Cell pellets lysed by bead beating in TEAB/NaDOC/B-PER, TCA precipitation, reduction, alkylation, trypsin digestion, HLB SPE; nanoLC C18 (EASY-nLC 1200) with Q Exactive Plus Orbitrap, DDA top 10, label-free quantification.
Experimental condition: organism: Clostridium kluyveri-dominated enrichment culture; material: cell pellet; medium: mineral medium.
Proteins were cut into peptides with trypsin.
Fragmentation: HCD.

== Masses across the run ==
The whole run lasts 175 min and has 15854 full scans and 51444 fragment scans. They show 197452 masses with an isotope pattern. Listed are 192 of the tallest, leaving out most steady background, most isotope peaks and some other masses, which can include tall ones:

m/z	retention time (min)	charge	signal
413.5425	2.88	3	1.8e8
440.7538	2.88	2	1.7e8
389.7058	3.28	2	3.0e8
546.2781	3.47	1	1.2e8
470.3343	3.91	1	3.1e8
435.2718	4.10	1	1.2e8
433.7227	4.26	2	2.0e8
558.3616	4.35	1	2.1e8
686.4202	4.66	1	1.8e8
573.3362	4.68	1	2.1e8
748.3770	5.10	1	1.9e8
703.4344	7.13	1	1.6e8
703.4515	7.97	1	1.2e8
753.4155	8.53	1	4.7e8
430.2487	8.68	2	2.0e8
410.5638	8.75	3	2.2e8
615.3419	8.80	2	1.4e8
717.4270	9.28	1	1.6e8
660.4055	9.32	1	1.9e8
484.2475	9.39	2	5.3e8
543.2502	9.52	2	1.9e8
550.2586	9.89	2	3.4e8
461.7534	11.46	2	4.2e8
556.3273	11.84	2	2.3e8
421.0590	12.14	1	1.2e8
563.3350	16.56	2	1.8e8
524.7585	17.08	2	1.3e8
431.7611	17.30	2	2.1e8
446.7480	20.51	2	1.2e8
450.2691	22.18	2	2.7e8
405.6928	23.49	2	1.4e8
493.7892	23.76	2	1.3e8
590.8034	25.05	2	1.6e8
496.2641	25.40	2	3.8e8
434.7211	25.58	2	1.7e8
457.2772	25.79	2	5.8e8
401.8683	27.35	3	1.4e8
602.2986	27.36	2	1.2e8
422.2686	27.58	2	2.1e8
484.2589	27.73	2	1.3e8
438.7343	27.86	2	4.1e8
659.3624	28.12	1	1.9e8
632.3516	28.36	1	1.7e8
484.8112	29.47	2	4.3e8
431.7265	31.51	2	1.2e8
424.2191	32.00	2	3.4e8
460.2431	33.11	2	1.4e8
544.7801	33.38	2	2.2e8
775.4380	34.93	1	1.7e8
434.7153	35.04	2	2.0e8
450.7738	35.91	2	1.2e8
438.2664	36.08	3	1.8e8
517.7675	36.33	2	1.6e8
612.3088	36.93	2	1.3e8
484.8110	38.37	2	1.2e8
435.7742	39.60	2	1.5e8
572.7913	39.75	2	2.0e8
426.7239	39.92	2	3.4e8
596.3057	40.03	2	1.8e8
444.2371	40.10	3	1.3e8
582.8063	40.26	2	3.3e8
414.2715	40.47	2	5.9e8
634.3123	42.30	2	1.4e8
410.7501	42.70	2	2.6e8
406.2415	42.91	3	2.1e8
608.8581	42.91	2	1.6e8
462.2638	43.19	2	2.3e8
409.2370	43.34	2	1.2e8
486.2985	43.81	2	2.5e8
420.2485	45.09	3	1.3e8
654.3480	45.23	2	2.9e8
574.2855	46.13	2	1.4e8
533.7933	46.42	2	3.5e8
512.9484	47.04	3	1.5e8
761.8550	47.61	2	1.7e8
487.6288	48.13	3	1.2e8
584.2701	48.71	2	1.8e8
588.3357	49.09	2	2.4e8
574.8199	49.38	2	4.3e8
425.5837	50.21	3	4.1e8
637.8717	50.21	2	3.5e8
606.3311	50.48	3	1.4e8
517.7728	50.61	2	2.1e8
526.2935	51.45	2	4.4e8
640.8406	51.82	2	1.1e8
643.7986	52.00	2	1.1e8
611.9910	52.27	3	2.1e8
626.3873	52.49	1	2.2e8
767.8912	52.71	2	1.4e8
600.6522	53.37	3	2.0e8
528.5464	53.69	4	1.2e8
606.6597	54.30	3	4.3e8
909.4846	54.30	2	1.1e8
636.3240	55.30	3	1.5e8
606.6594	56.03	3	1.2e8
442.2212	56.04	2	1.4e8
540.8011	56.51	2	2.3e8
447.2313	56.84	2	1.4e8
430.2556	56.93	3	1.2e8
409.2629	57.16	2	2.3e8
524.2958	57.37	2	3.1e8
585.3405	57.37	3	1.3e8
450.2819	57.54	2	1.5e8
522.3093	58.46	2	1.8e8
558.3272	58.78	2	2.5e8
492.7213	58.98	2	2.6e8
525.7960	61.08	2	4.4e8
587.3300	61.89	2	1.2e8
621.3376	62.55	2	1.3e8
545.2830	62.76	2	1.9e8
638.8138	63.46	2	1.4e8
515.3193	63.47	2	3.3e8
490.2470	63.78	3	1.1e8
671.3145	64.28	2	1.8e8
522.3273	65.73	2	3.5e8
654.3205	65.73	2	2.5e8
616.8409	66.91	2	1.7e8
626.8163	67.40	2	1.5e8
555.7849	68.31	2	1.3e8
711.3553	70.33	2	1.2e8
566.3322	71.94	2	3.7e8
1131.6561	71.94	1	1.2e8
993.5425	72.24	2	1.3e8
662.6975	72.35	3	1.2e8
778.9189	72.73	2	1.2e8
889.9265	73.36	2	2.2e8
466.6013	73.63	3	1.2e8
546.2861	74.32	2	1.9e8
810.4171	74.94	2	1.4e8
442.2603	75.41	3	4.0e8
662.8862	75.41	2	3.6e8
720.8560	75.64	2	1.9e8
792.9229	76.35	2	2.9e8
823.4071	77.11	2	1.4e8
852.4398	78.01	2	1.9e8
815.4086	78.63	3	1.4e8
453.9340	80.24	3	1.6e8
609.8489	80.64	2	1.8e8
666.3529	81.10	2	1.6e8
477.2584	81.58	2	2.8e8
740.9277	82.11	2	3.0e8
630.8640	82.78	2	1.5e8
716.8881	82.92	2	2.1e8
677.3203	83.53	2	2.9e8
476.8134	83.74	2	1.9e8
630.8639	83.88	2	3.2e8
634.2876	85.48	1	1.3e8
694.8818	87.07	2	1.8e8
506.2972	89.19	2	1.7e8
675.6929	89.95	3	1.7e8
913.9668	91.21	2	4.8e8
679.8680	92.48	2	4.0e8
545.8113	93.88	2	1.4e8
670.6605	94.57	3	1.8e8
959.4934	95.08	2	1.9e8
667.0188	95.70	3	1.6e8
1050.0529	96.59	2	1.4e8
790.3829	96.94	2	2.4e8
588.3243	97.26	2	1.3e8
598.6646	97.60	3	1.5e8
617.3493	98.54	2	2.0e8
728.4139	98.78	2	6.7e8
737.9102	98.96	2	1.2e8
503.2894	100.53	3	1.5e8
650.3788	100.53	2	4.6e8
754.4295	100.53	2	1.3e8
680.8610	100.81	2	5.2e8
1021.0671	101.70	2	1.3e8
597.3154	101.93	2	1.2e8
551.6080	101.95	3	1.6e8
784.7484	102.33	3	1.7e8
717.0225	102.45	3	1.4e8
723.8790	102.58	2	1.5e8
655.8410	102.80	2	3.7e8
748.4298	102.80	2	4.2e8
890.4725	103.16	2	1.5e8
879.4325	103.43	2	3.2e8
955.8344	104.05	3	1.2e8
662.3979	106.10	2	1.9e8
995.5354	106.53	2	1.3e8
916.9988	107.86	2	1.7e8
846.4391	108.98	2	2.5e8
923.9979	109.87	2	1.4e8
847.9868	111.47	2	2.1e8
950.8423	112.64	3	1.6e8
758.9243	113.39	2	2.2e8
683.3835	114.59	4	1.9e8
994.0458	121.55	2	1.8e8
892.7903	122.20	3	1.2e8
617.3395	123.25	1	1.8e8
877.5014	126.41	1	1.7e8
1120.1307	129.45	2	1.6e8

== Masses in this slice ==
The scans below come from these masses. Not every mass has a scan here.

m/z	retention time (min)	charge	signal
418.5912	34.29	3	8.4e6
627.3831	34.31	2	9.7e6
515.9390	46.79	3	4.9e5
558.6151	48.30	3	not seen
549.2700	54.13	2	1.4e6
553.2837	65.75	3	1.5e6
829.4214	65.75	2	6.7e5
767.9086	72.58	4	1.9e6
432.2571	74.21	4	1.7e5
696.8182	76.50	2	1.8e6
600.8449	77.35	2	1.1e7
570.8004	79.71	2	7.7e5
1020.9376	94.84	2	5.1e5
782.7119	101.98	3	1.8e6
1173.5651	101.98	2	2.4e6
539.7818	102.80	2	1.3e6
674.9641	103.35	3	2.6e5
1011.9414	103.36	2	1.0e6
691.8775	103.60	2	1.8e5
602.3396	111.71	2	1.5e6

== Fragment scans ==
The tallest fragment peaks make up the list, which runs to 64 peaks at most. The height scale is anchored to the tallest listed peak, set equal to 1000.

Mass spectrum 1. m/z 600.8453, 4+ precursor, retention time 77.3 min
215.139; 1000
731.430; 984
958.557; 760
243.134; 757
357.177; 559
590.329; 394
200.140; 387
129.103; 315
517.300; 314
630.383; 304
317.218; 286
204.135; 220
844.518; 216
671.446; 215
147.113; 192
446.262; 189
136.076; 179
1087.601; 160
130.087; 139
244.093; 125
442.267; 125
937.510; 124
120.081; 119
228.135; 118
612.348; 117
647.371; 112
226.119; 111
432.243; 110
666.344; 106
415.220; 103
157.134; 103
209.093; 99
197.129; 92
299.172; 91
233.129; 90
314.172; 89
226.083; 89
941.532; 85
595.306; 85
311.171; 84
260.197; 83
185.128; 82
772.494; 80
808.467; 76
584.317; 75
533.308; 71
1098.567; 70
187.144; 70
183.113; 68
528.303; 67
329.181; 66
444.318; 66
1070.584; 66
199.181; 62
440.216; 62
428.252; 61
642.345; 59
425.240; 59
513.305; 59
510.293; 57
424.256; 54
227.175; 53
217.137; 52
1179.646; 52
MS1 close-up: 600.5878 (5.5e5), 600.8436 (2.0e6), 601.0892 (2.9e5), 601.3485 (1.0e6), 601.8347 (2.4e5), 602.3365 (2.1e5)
Fragment matches:
- 590.329: b10++
- 129.103: y1-H2O
- 671.446: y7
- 147.113: y1
- 136.076: imm. Y
- 130.087: y1-NH3
- 226.119: b2-NH3
- 260.197: y2
- 772.494: y8
- 533.308: b9++
- 187.144: y3++
- 444.318: y4
- 1070.584: b20++
- 1179.646: b10
Assignment: NKEVIRPVENPYSTTGGIAILK via the M+1 peak
Estimated probability: 90%
Other contenders: none found

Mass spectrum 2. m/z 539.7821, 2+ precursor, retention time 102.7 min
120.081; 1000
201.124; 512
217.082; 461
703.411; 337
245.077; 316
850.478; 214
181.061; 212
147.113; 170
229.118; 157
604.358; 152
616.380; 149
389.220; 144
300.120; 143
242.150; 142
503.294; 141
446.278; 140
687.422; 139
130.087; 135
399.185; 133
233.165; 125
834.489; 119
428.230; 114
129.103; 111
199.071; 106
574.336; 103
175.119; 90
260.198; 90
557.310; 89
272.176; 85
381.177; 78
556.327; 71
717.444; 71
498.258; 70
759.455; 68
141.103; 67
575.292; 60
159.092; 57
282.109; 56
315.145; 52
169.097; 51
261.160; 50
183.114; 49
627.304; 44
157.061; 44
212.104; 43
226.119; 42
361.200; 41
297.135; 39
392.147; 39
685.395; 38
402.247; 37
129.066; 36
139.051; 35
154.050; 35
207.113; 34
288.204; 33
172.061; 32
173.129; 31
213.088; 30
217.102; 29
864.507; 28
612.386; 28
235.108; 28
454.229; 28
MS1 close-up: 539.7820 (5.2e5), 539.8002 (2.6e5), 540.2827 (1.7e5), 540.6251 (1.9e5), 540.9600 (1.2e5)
Fragment matches:
- 120.081: imm. F
- 217.082: a2
- 245.077: b2
- 147.113: y1
- 389.220: internal FLQ
- 446.278: y3
- 687.422: y5
- 130.087: y1-NH3
- 834.489: y6
- 428.230: internal LQW
- 129.103: y1-H2O
- 574.336: y4
- 260.198: y2
- 557.310: y4-NH3
- 556.327: y4-H2O
- 159.092: imm. W
- 392.147: b3
Assignment: DEFLQWIK
Estimated probability: 99%
Other contenders: none found
Apparently also in the isolation window: DLFSLTNLR (2+), giving y1 175.119, b2 229.118, y2 288.204, y3 402.247, y4 503.294, y5 616.380, y6 703.411, y7 850.478

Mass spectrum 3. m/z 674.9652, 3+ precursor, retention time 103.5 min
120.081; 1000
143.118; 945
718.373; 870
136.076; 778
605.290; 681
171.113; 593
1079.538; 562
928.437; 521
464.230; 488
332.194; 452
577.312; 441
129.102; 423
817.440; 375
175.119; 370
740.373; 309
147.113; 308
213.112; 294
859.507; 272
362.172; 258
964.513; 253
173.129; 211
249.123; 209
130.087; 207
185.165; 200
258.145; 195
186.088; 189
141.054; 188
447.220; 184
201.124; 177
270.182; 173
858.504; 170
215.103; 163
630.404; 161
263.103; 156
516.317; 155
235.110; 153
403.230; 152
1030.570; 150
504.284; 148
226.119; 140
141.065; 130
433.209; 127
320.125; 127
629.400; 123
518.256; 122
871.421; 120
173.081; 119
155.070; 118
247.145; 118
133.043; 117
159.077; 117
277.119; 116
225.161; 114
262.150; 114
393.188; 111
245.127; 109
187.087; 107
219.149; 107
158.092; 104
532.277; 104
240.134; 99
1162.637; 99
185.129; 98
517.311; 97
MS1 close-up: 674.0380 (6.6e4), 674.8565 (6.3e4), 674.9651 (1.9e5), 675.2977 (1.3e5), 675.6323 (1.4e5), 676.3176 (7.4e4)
Fragment matches:
- 120.081: imm. F
- 136.076: imm. Y
- 928.437: y8
- 464.230: y4
- 577.312: y5
- 175.119: y1
- 740.373: y6
- 362.172: y6-NH3++
- 186.088: b2
- 871.421: y7
- 133.043: imm. C(cam)
- 262.150: y2
- 393.188: y3
- 245.127: y2-NH3
- 158.092: a2
Assignment: ANFTGEC(+57.02)SEVGMYLAMSR
Estimated probability: 99%
Other contenders: none found

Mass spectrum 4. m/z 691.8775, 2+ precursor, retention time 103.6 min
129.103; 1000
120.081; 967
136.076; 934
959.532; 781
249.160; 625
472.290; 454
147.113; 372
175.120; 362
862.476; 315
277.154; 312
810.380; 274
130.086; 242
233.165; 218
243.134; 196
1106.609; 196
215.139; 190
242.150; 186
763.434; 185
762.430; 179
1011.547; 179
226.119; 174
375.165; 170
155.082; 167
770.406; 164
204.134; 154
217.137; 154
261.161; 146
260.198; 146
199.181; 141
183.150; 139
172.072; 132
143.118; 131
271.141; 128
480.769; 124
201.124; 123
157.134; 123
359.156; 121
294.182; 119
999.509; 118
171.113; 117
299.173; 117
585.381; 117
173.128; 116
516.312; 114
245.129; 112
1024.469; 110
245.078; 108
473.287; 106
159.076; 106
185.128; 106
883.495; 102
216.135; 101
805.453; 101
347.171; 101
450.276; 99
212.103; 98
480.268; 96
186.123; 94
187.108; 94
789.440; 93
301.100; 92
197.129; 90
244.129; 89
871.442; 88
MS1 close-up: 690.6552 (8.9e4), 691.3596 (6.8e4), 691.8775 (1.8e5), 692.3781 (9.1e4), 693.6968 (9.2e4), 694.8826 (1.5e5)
Fragment matches:
- 120.081: imm. F
- 136.076: imm. Y
- 959.532: y9
- 249.160: a2
- 472.290: y4
- 175.120: y1
- 862.476: y8
- 277.154: b2
- 1106.609: y10
- 375.165: internal PGGY
- 585.381: y5
- 805.453: y7
- 212.103: internal PGG
- 480.268: y9++
Assignment: YIFPGGYIPSIR
Estimated probability: 99%
Other contenders: none found

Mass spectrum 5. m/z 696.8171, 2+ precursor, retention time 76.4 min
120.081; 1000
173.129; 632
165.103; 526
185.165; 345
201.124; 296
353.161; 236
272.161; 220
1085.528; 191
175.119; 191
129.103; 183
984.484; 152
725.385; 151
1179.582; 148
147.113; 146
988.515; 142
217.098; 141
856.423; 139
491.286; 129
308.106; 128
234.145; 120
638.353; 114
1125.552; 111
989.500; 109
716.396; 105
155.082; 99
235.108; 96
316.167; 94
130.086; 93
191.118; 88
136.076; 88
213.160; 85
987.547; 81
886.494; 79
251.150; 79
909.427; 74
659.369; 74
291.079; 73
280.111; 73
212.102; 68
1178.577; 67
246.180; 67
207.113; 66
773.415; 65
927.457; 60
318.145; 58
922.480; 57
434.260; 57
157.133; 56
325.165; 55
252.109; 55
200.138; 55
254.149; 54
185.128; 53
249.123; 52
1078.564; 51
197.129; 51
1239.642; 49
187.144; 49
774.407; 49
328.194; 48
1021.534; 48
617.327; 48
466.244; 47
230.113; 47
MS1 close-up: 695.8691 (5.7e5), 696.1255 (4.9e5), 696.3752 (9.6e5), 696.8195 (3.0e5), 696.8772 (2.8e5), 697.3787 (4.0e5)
Fragment matches:
- 120.081: imm. F
- 1085.528: y11
- 129.103: y1-H2O
- 984.484: y10
- 725.385: y7
- 147.113: y1
- 856.423: y8
- 491.286: y5
- 308.106: b2
- 234.145: y2
- 638.353: y6
- 130.086: y1-NH3
- 280.111: a2
- 212.102: internal TGA-H2O
- 927.457: y9
- 434.260: y4
- 230.113: internal TGA
Assignment: FC(+57.02)TGAMSFGSISK
Estimated probability: 99%
Other contenders: none found

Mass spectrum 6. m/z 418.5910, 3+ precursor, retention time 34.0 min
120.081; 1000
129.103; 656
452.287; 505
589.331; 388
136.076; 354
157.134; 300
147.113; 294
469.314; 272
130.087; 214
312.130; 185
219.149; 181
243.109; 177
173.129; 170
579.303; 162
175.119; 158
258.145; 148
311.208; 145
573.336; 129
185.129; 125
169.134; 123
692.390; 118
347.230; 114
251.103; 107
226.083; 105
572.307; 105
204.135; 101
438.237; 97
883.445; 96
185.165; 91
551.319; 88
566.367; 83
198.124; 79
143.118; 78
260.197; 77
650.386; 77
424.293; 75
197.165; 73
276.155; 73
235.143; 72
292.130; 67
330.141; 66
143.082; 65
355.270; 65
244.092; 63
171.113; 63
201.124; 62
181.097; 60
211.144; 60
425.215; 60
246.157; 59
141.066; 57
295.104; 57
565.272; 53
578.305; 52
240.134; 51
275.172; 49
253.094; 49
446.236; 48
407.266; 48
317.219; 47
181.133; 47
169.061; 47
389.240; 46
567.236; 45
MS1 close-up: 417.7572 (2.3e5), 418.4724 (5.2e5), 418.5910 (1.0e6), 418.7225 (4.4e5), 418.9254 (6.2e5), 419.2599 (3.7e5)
Fragment matches:
- 129.103: y1-H2O
- 452.287: b4-NH3
- 589.331: y5
- 147.113: y1
- 469.314: b4
- 130.087: y1-NH3
- 312.130: internal NQS-H2O
- 169.134: b3-H2O++
- 347.230: y3
- 572.307: y5-NH3
- 566.367: b5
- 260.197: y2
- 330.141: internal NQS
- 355.270: b3
- 425.215: internal NPVN
- 275.172: b5-NH3++
Assignment: KLINPVNQSIK
Estimated probability: 99%
Other contenders: none found

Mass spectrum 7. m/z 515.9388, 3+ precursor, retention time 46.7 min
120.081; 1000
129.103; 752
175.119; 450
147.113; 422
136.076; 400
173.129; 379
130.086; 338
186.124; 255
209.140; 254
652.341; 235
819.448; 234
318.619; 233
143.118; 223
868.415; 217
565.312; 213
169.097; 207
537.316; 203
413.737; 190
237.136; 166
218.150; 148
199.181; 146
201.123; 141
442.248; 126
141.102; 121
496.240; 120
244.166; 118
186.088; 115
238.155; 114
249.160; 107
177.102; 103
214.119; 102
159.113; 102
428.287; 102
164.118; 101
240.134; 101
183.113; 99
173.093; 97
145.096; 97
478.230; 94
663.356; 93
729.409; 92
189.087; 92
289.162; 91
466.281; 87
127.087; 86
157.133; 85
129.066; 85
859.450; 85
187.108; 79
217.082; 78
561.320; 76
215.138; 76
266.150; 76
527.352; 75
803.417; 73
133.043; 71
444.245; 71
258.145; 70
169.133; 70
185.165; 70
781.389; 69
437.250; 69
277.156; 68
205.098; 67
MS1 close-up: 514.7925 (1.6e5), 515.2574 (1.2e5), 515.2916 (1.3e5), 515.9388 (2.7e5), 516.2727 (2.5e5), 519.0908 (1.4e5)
Fragment matches:
- 175.119: y1
- 136.076: imm. Y
- 209.140: a2
- 652.341: y5
- 868.415: y7
- 565.312: b6
- 537.316: y4
- 237.136: b2
- 496.240: b10-H2O++
- 240.134: internal GLS-H2O
- 478.230: internal DAYK
- 466.281: y3
- 258.145: internal GLS
- 781.389: y6
- 437.250: b4
Assignment: HVSIAGLSEDAYKR
Estimated probability: 99%
Other contenders: none found

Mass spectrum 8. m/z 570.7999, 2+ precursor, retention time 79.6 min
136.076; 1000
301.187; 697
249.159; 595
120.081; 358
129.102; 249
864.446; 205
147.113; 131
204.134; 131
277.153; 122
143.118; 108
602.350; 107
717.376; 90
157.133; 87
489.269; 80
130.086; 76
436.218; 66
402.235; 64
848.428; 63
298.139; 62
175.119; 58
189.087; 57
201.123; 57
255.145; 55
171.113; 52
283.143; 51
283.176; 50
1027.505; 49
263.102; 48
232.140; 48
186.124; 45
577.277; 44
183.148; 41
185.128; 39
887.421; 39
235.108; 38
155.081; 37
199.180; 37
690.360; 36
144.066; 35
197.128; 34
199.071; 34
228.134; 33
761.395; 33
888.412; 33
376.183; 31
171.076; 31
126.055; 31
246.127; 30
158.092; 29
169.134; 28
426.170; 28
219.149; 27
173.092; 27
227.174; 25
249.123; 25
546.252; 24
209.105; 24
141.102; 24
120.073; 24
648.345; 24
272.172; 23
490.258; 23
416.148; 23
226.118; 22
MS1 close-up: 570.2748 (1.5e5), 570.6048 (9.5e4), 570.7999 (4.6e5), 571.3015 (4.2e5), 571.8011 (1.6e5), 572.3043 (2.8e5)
Fragment matches:
- 136.076: imm. Y
- 301.187: y3
- 249.159: a2
- 120.081: imm. F
- 129.102: y1-H2O
- 864.446: y8
- 147.113: y1
- 204.134: y2
- 277.153: b2
- 602.350: y6
- 717.376: y7
- 489.269: y5
- 130.086: y1-NH3
- 402.235: y4
- 189.087: internal ST
- 201.123: internal LS
- 283.176: y3-H2O
- 1027.505: y9
- 263.102: internal FD
- 186.124: y2-H2O
- 235.108: internal FD-CO
- 155.081: internal PG
- 376.183: internal FDL
- 171.076: internal ST-H2O
Assignment: LYFDLSTPGK
Estimated probability: 99%
Other contenders: none found

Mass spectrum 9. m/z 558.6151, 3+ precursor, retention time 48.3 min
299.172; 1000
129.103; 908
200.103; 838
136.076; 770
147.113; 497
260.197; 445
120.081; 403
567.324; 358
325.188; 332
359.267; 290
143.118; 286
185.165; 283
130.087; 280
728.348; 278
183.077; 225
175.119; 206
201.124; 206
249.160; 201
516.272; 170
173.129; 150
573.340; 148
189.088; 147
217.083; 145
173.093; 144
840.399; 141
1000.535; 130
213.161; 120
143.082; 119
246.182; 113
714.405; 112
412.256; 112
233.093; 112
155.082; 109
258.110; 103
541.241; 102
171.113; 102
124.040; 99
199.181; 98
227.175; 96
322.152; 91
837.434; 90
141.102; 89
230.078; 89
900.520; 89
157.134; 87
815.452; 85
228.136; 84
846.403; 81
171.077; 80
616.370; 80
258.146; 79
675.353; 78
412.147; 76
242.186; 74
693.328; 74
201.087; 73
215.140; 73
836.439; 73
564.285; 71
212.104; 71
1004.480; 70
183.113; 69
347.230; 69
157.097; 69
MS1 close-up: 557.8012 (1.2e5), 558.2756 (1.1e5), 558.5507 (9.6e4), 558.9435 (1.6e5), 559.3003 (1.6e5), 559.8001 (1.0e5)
Fragment matches:
- 129.103: y1-H2O
- 147.113: y1
- 120.081: imm. F
- 567.324: y5
- 130.087: y1-NH3
- 183.077: b2-H2O
- 173.093: a2
- 1000.535: y10
- 246.182: y2
- 714.405: y6
- 258.110: b3
- 322.152: internal PSH
- 815.452: y7
- 201.087: b2
Assignment: EAGIVGM(+15.99)GGATFPSHVK
Estimated probability: 99%
Other contenders: none found

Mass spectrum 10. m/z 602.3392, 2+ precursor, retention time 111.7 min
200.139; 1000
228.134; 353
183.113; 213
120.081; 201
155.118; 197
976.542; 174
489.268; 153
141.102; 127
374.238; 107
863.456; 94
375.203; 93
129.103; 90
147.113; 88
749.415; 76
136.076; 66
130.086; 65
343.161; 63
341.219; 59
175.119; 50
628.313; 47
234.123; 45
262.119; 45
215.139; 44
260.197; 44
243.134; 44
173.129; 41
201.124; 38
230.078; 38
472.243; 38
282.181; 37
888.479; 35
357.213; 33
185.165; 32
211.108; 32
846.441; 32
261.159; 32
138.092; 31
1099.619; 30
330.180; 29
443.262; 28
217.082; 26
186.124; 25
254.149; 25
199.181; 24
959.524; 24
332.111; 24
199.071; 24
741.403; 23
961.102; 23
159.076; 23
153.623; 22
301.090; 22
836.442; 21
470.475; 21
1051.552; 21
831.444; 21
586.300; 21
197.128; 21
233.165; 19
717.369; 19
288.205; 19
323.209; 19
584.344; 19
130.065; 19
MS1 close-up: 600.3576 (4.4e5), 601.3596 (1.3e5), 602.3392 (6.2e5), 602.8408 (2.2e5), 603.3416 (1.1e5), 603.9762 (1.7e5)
Fragment matches:
- 200.139: a2
- 228.134: b2
- 120.081: imm. F
- 976.542: y8
- 489.268: y4
- 374.238: y3
- 863.456: y7
- 375.203: internal LNF
- 129.103: y1-H2O
- 147.113: y1
- 749.415: y6
- 130.086: y1-NH3
- 343.161: internal IDN
- 341.219: b3
- 234.123: internal NF-CO
- 262.119: internal NF
- 260.197: y2
- 230.078: internal DN
- 472.243: y4-NH3
- 357.213: y3-NH3
- 211.108: b2-NH3
- 846.441: y7-NH3
- 261.159: internal FI
- 959.524: y8-NH3
- 233.165: internal FI-CO
- 323.209: b3-H2O
- 584.344: y5-H2O
Assignment: NILNFIDNLK
Estimated probability: 99%
Other contenders: none found

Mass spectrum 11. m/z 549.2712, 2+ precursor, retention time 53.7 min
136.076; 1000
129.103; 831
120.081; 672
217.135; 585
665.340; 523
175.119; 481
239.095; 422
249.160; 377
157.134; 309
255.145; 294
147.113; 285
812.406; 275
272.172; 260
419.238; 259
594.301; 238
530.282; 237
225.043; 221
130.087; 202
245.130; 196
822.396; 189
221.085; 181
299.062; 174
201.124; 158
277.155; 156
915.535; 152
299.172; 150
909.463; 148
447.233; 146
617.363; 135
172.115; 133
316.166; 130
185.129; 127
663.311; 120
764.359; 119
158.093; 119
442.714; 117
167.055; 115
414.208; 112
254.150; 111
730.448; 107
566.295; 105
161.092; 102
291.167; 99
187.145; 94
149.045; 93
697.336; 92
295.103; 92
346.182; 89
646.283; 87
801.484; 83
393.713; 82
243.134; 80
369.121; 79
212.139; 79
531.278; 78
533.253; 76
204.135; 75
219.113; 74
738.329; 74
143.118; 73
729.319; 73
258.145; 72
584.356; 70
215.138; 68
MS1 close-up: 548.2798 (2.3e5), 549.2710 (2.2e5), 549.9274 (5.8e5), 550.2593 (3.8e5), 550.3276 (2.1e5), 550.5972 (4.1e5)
Fragment matches:
- 120.081: imm. F
- 665.340: y6
- 175.119: y1
- 812.406: y7
- 594.301: y5
- 909.463: y8
- 447.233: y4
- 316.166: internal PFA
- 158.093: y1-NH3
- 161.092: a2
- 346.182: y3
- 258.145: a3
Assignment: TSPFAFTGNR
Estimated probability: 95%
Other contenders: none found

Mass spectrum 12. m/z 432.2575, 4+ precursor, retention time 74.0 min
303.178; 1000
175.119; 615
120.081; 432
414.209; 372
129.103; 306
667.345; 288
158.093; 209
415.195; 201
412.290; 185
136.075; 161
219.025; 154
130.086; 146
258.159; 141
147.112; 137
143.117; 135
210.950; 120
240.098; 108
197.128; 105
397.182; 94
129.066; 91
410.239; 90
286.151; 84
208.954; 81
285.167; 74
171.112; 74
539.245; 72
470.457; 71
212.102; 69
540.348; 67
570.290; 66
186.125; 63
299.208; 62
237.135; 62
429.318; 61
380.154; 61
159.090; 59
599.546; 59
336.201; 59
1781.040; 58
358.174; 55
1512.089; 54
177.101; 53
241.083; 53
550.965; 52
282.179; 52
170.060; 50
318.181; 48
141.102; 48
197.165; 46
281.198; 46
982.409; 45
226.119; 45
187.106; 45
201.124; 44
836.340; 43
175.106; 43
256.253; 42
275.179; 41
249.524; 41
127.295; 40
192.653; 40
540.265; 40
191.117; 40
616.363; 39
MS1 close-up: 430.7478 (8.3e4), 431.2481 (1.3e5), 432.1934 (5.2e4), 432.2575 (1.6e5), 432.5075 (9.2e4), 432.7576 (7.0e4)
Fragment matches:
- 129.103: y1-H2O
- 667.345: y5
- 412.290: b4
- 136.075: imm. Y
- 130.086: y1-NH3
- 147.112: y1
- 540.348: b5
- 570.290: y4
- 186.125: b2
- 299.208: b3
- 282.179: b3-NH3
- 141.102: b3-H2O++
- 281.198: b3-H2O
Assignment: KGLIQIAVVHPPYYK
Estimated probability: 99%
Other contenders: none found

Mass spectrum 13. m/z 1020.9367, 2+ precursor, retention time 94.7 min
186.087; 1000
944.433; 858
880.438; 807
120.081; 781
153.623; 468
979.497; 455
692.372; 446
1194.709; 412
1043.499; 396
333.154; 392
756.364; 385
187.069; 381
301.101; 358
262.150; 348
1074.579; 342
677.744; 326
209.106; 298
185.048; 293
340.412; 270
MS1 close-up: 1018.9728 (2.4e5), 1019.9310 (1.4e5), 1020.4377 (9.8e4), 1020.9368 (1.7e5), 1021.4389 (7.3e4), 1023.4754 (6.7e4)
Fragment matches:
- 186.087: b2
- 944.433: y8
- 880.438: y8-CH4SO
- 120.081: imm. F
- 979.497: y9-CH4SO
- 692.372: y6-CH4SO
- 1043.499: y9
- 333.154: b3
- 756.364: y6
- 187.069: internal GE
- 262.150: y2
Assignment: ANFTGEC(+57.02)SEVGMYLAM(+15.99)SR via the M+2 peak
Estimated probability: 85%
Other contenders: none found

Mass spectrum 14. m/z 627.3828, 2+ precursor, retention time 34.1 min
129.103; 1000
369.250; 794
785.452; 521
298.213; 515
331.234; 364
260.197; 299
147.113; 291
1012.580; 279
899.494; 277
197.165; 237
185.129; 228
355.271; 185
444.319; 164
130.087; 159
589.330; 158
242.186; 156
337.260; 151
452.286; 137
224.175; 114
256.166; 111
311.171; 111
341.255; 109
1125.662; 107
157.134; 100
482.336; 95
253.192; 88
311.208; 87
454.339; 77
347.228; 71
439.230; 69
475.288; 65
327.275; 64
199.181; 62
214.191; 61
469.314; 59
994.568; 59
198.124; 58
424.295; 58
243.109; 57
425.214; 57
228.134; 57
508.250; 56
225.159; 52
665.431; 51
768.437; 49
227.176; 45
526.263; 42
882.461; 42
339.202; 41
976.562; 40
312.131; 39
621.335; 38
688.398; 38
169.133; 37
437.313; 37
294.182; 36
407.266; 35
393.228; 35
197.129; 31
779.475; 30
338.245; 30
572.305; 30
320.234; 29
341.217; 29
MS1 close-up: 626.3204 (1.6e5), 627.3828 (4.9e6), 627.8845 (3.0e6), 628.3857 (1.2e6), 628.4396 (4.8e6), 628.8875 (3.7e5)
The same neutral mass as scan 6, at another charge and at about the same time. Shared peaks include that scan's b3, b4, y1, y2, y3 and y5.
Fragment matches:
- 129.103: y1-H2O
- 785.452: y7
- 260.197: y2
- 147.113: y1
- 1012.580: y9
- 899.494: y8
- 355.271: b3
- 130.087: y1-NH3
- 589.330: y5
- 242.186: b2
- 337.260: b3-H2O
- 452.286: b4-NH3
- 224.175: b2-H2O
- 311.171: internal NPV
- 1125.662: y10
- 347.228: y3
- 439.230: internal PVNQ
- 475.288: y4
- 327.275: a3
- 199.181: internal LI-CO
- 214.191: a2
- 469.314: b4
- 994.568: b9
- 243.109: internal NQ
- 425.214: internal NPVN
- 228.134: internal IN
- 225.159: b2-NH3
- 665.431: b6
- 227.176: internal LI
- 526.263: internal PVNQS
- 882.461: y8-NH3
- 976.562: b9-H2O
- 688.398: y6
- 169.133: internal PV-CO
- 393.228: y7++
- 197.129: internal PV
- 779.475: b7
- 338.245: b3-NH3
- 572.305: y5-NH3
- 341.217: internal LIN
Assignment: KLINPVNQSIK
Estimated probability: 99%
Other contenders: none found

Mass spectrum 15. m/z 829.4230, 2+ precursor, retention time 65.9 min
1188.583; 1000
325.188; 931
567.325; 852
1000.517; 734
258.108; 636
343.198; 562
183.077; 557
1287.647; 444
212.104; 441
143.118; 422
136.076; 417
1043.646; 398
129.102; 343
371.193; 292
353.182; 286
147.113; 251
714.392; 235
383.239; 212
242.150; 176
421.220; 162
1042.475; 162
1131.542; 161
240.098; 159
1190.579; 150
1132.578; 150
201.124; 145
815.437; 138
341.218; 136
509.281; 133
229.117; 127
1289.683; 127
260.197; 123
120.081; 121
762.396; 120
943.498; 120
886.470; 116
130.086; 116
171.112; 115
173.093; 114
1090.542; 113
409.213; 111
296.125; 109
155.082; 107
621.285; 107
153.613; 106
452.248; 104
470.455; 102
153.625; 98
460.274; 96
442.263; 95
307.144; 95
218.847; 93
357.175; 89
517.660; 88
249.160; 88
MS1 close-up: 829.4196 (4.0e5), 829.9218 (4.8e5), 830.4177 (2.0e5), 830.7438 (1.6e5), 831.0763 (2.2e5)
Relative to scan 9, the neutral mass is about 15.99 Da lighter. Recurring here: scan 9's b3, y1, y5, y6, y7 and y10.
Fragment matches:
- 1188.583: b13
- 567.325: y5
- 1000.517: y10
- 258.108: b3
- 343.198: a4
- 183.077: b2-H2O
- 1287.647: y13
- 143.118: internal GI-CO
- 129.102: y1-H2O
- 371.193: b4
- 353.182: b4-H2O
- 147.113: y1
- 714.392: y6
- 383.239: y3
- 242.150: internal AGI
- 421.220: internal PSHV
- 240.098: b3-H2O
- 815.437: y7
- 341.218: internal AGIV
- 120.081: imm. F
- 943.498: y9
- 886.470: y8
- 130.086: y1-NH3
- 171.112: internal GI
- 173.093: a2
- 452.248: b5-H2O
Assignment: EAGIVGMGGATFPSHVK
Estimated probability: 99%
Other contenders: none found

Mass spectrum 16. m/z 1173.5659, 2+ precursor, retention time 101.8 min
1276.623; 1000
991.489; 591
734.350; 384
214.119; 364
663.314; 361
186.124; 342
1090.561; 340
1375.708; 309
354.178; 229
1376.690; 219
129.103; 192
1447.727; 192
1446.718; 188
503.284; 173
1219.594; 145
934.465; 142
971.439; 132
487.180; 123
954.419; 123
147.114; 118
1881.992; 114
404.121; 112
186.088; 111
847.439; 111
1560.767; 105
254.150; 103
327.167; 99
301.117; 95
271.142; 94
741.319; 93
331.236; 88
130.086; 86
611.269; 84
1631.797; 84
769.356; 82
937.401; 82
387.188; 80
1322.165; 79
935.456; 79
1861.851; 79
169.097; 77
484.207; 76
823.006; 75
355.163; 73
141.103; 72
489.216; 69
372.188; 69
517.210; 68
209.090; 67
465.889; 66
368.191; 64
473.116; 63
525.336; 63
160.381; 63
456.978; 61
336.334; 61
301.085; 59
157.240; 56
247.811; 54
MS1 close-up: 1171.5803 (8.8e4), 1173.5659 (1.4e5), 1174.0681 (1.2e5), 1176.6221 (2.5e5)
Fragment matches:
- 1276.623: y13
- 991.489: y10
- 734.350: y7
- 214.119: b2
- 663.314: y6
- 186.124: a2
- 1090.561: y11
- 129.103: y1-H2O
- 503.284: y5
- 1219.594: y12
- 934.465: y9
- 147.114: y1
- 186.088: internal AN
- 847.439: y8
- 301.117: internal DAN
- 271.142: b3
- 331.236: y3
- 130.086: y1-NH3
Assignment: NVGSLDDANAIGEVGSLAC(+57.02)GDALK
Estimated probability: 99%
Other contenders: none found

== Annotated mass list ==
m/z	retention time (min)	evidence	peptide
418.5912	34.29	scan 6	KLINPVNQSIK
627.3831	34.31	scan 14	KLINPVNQSIK
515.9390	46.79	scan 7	HVSIAGLSEDAYKR
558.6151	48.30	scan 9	EAGIVGM(+15.99)GGATFPSHVK
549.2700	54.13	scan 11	TSPFAFTGNR
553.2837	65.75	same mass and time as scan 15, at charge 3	EAGIVGMGGATFPSHVK
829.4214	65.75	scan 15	EAGIVGMGGATFPSHVK
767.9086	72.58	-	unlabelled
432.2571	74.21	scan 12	KGLIQIAVVHPPYYK
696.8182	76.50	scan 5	FC(+57.02)TGAMSFGSISK
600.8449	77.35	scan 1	NKEVIRPVENPYSTTGGIAILK via the M+1 peak
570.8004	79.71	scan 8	LYFDLSTPGK
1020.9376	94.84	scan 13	ANFTGEC(+57.02)SEVGMYLAM(+15.99)SR via the M+2 peak
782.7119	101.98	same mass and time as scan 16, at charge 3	NVGSLDDANAIGEVGSLAC(+57.02)GDALK
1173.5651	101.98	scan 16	NVGSLDDANAIGEVGSLAC(+57.02)GDALK
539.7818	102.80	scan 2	DEFLQWIK
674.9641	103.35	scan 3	ANFTGEC(+57.02)SEVGMYLAMSR
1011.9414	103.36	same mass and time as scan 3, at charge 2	ANFTGEC(+57.02)SEVGMYLAMSR
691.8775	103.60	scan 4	YIFPGGYIPSIR
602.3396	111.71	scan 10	NILNFIDNLK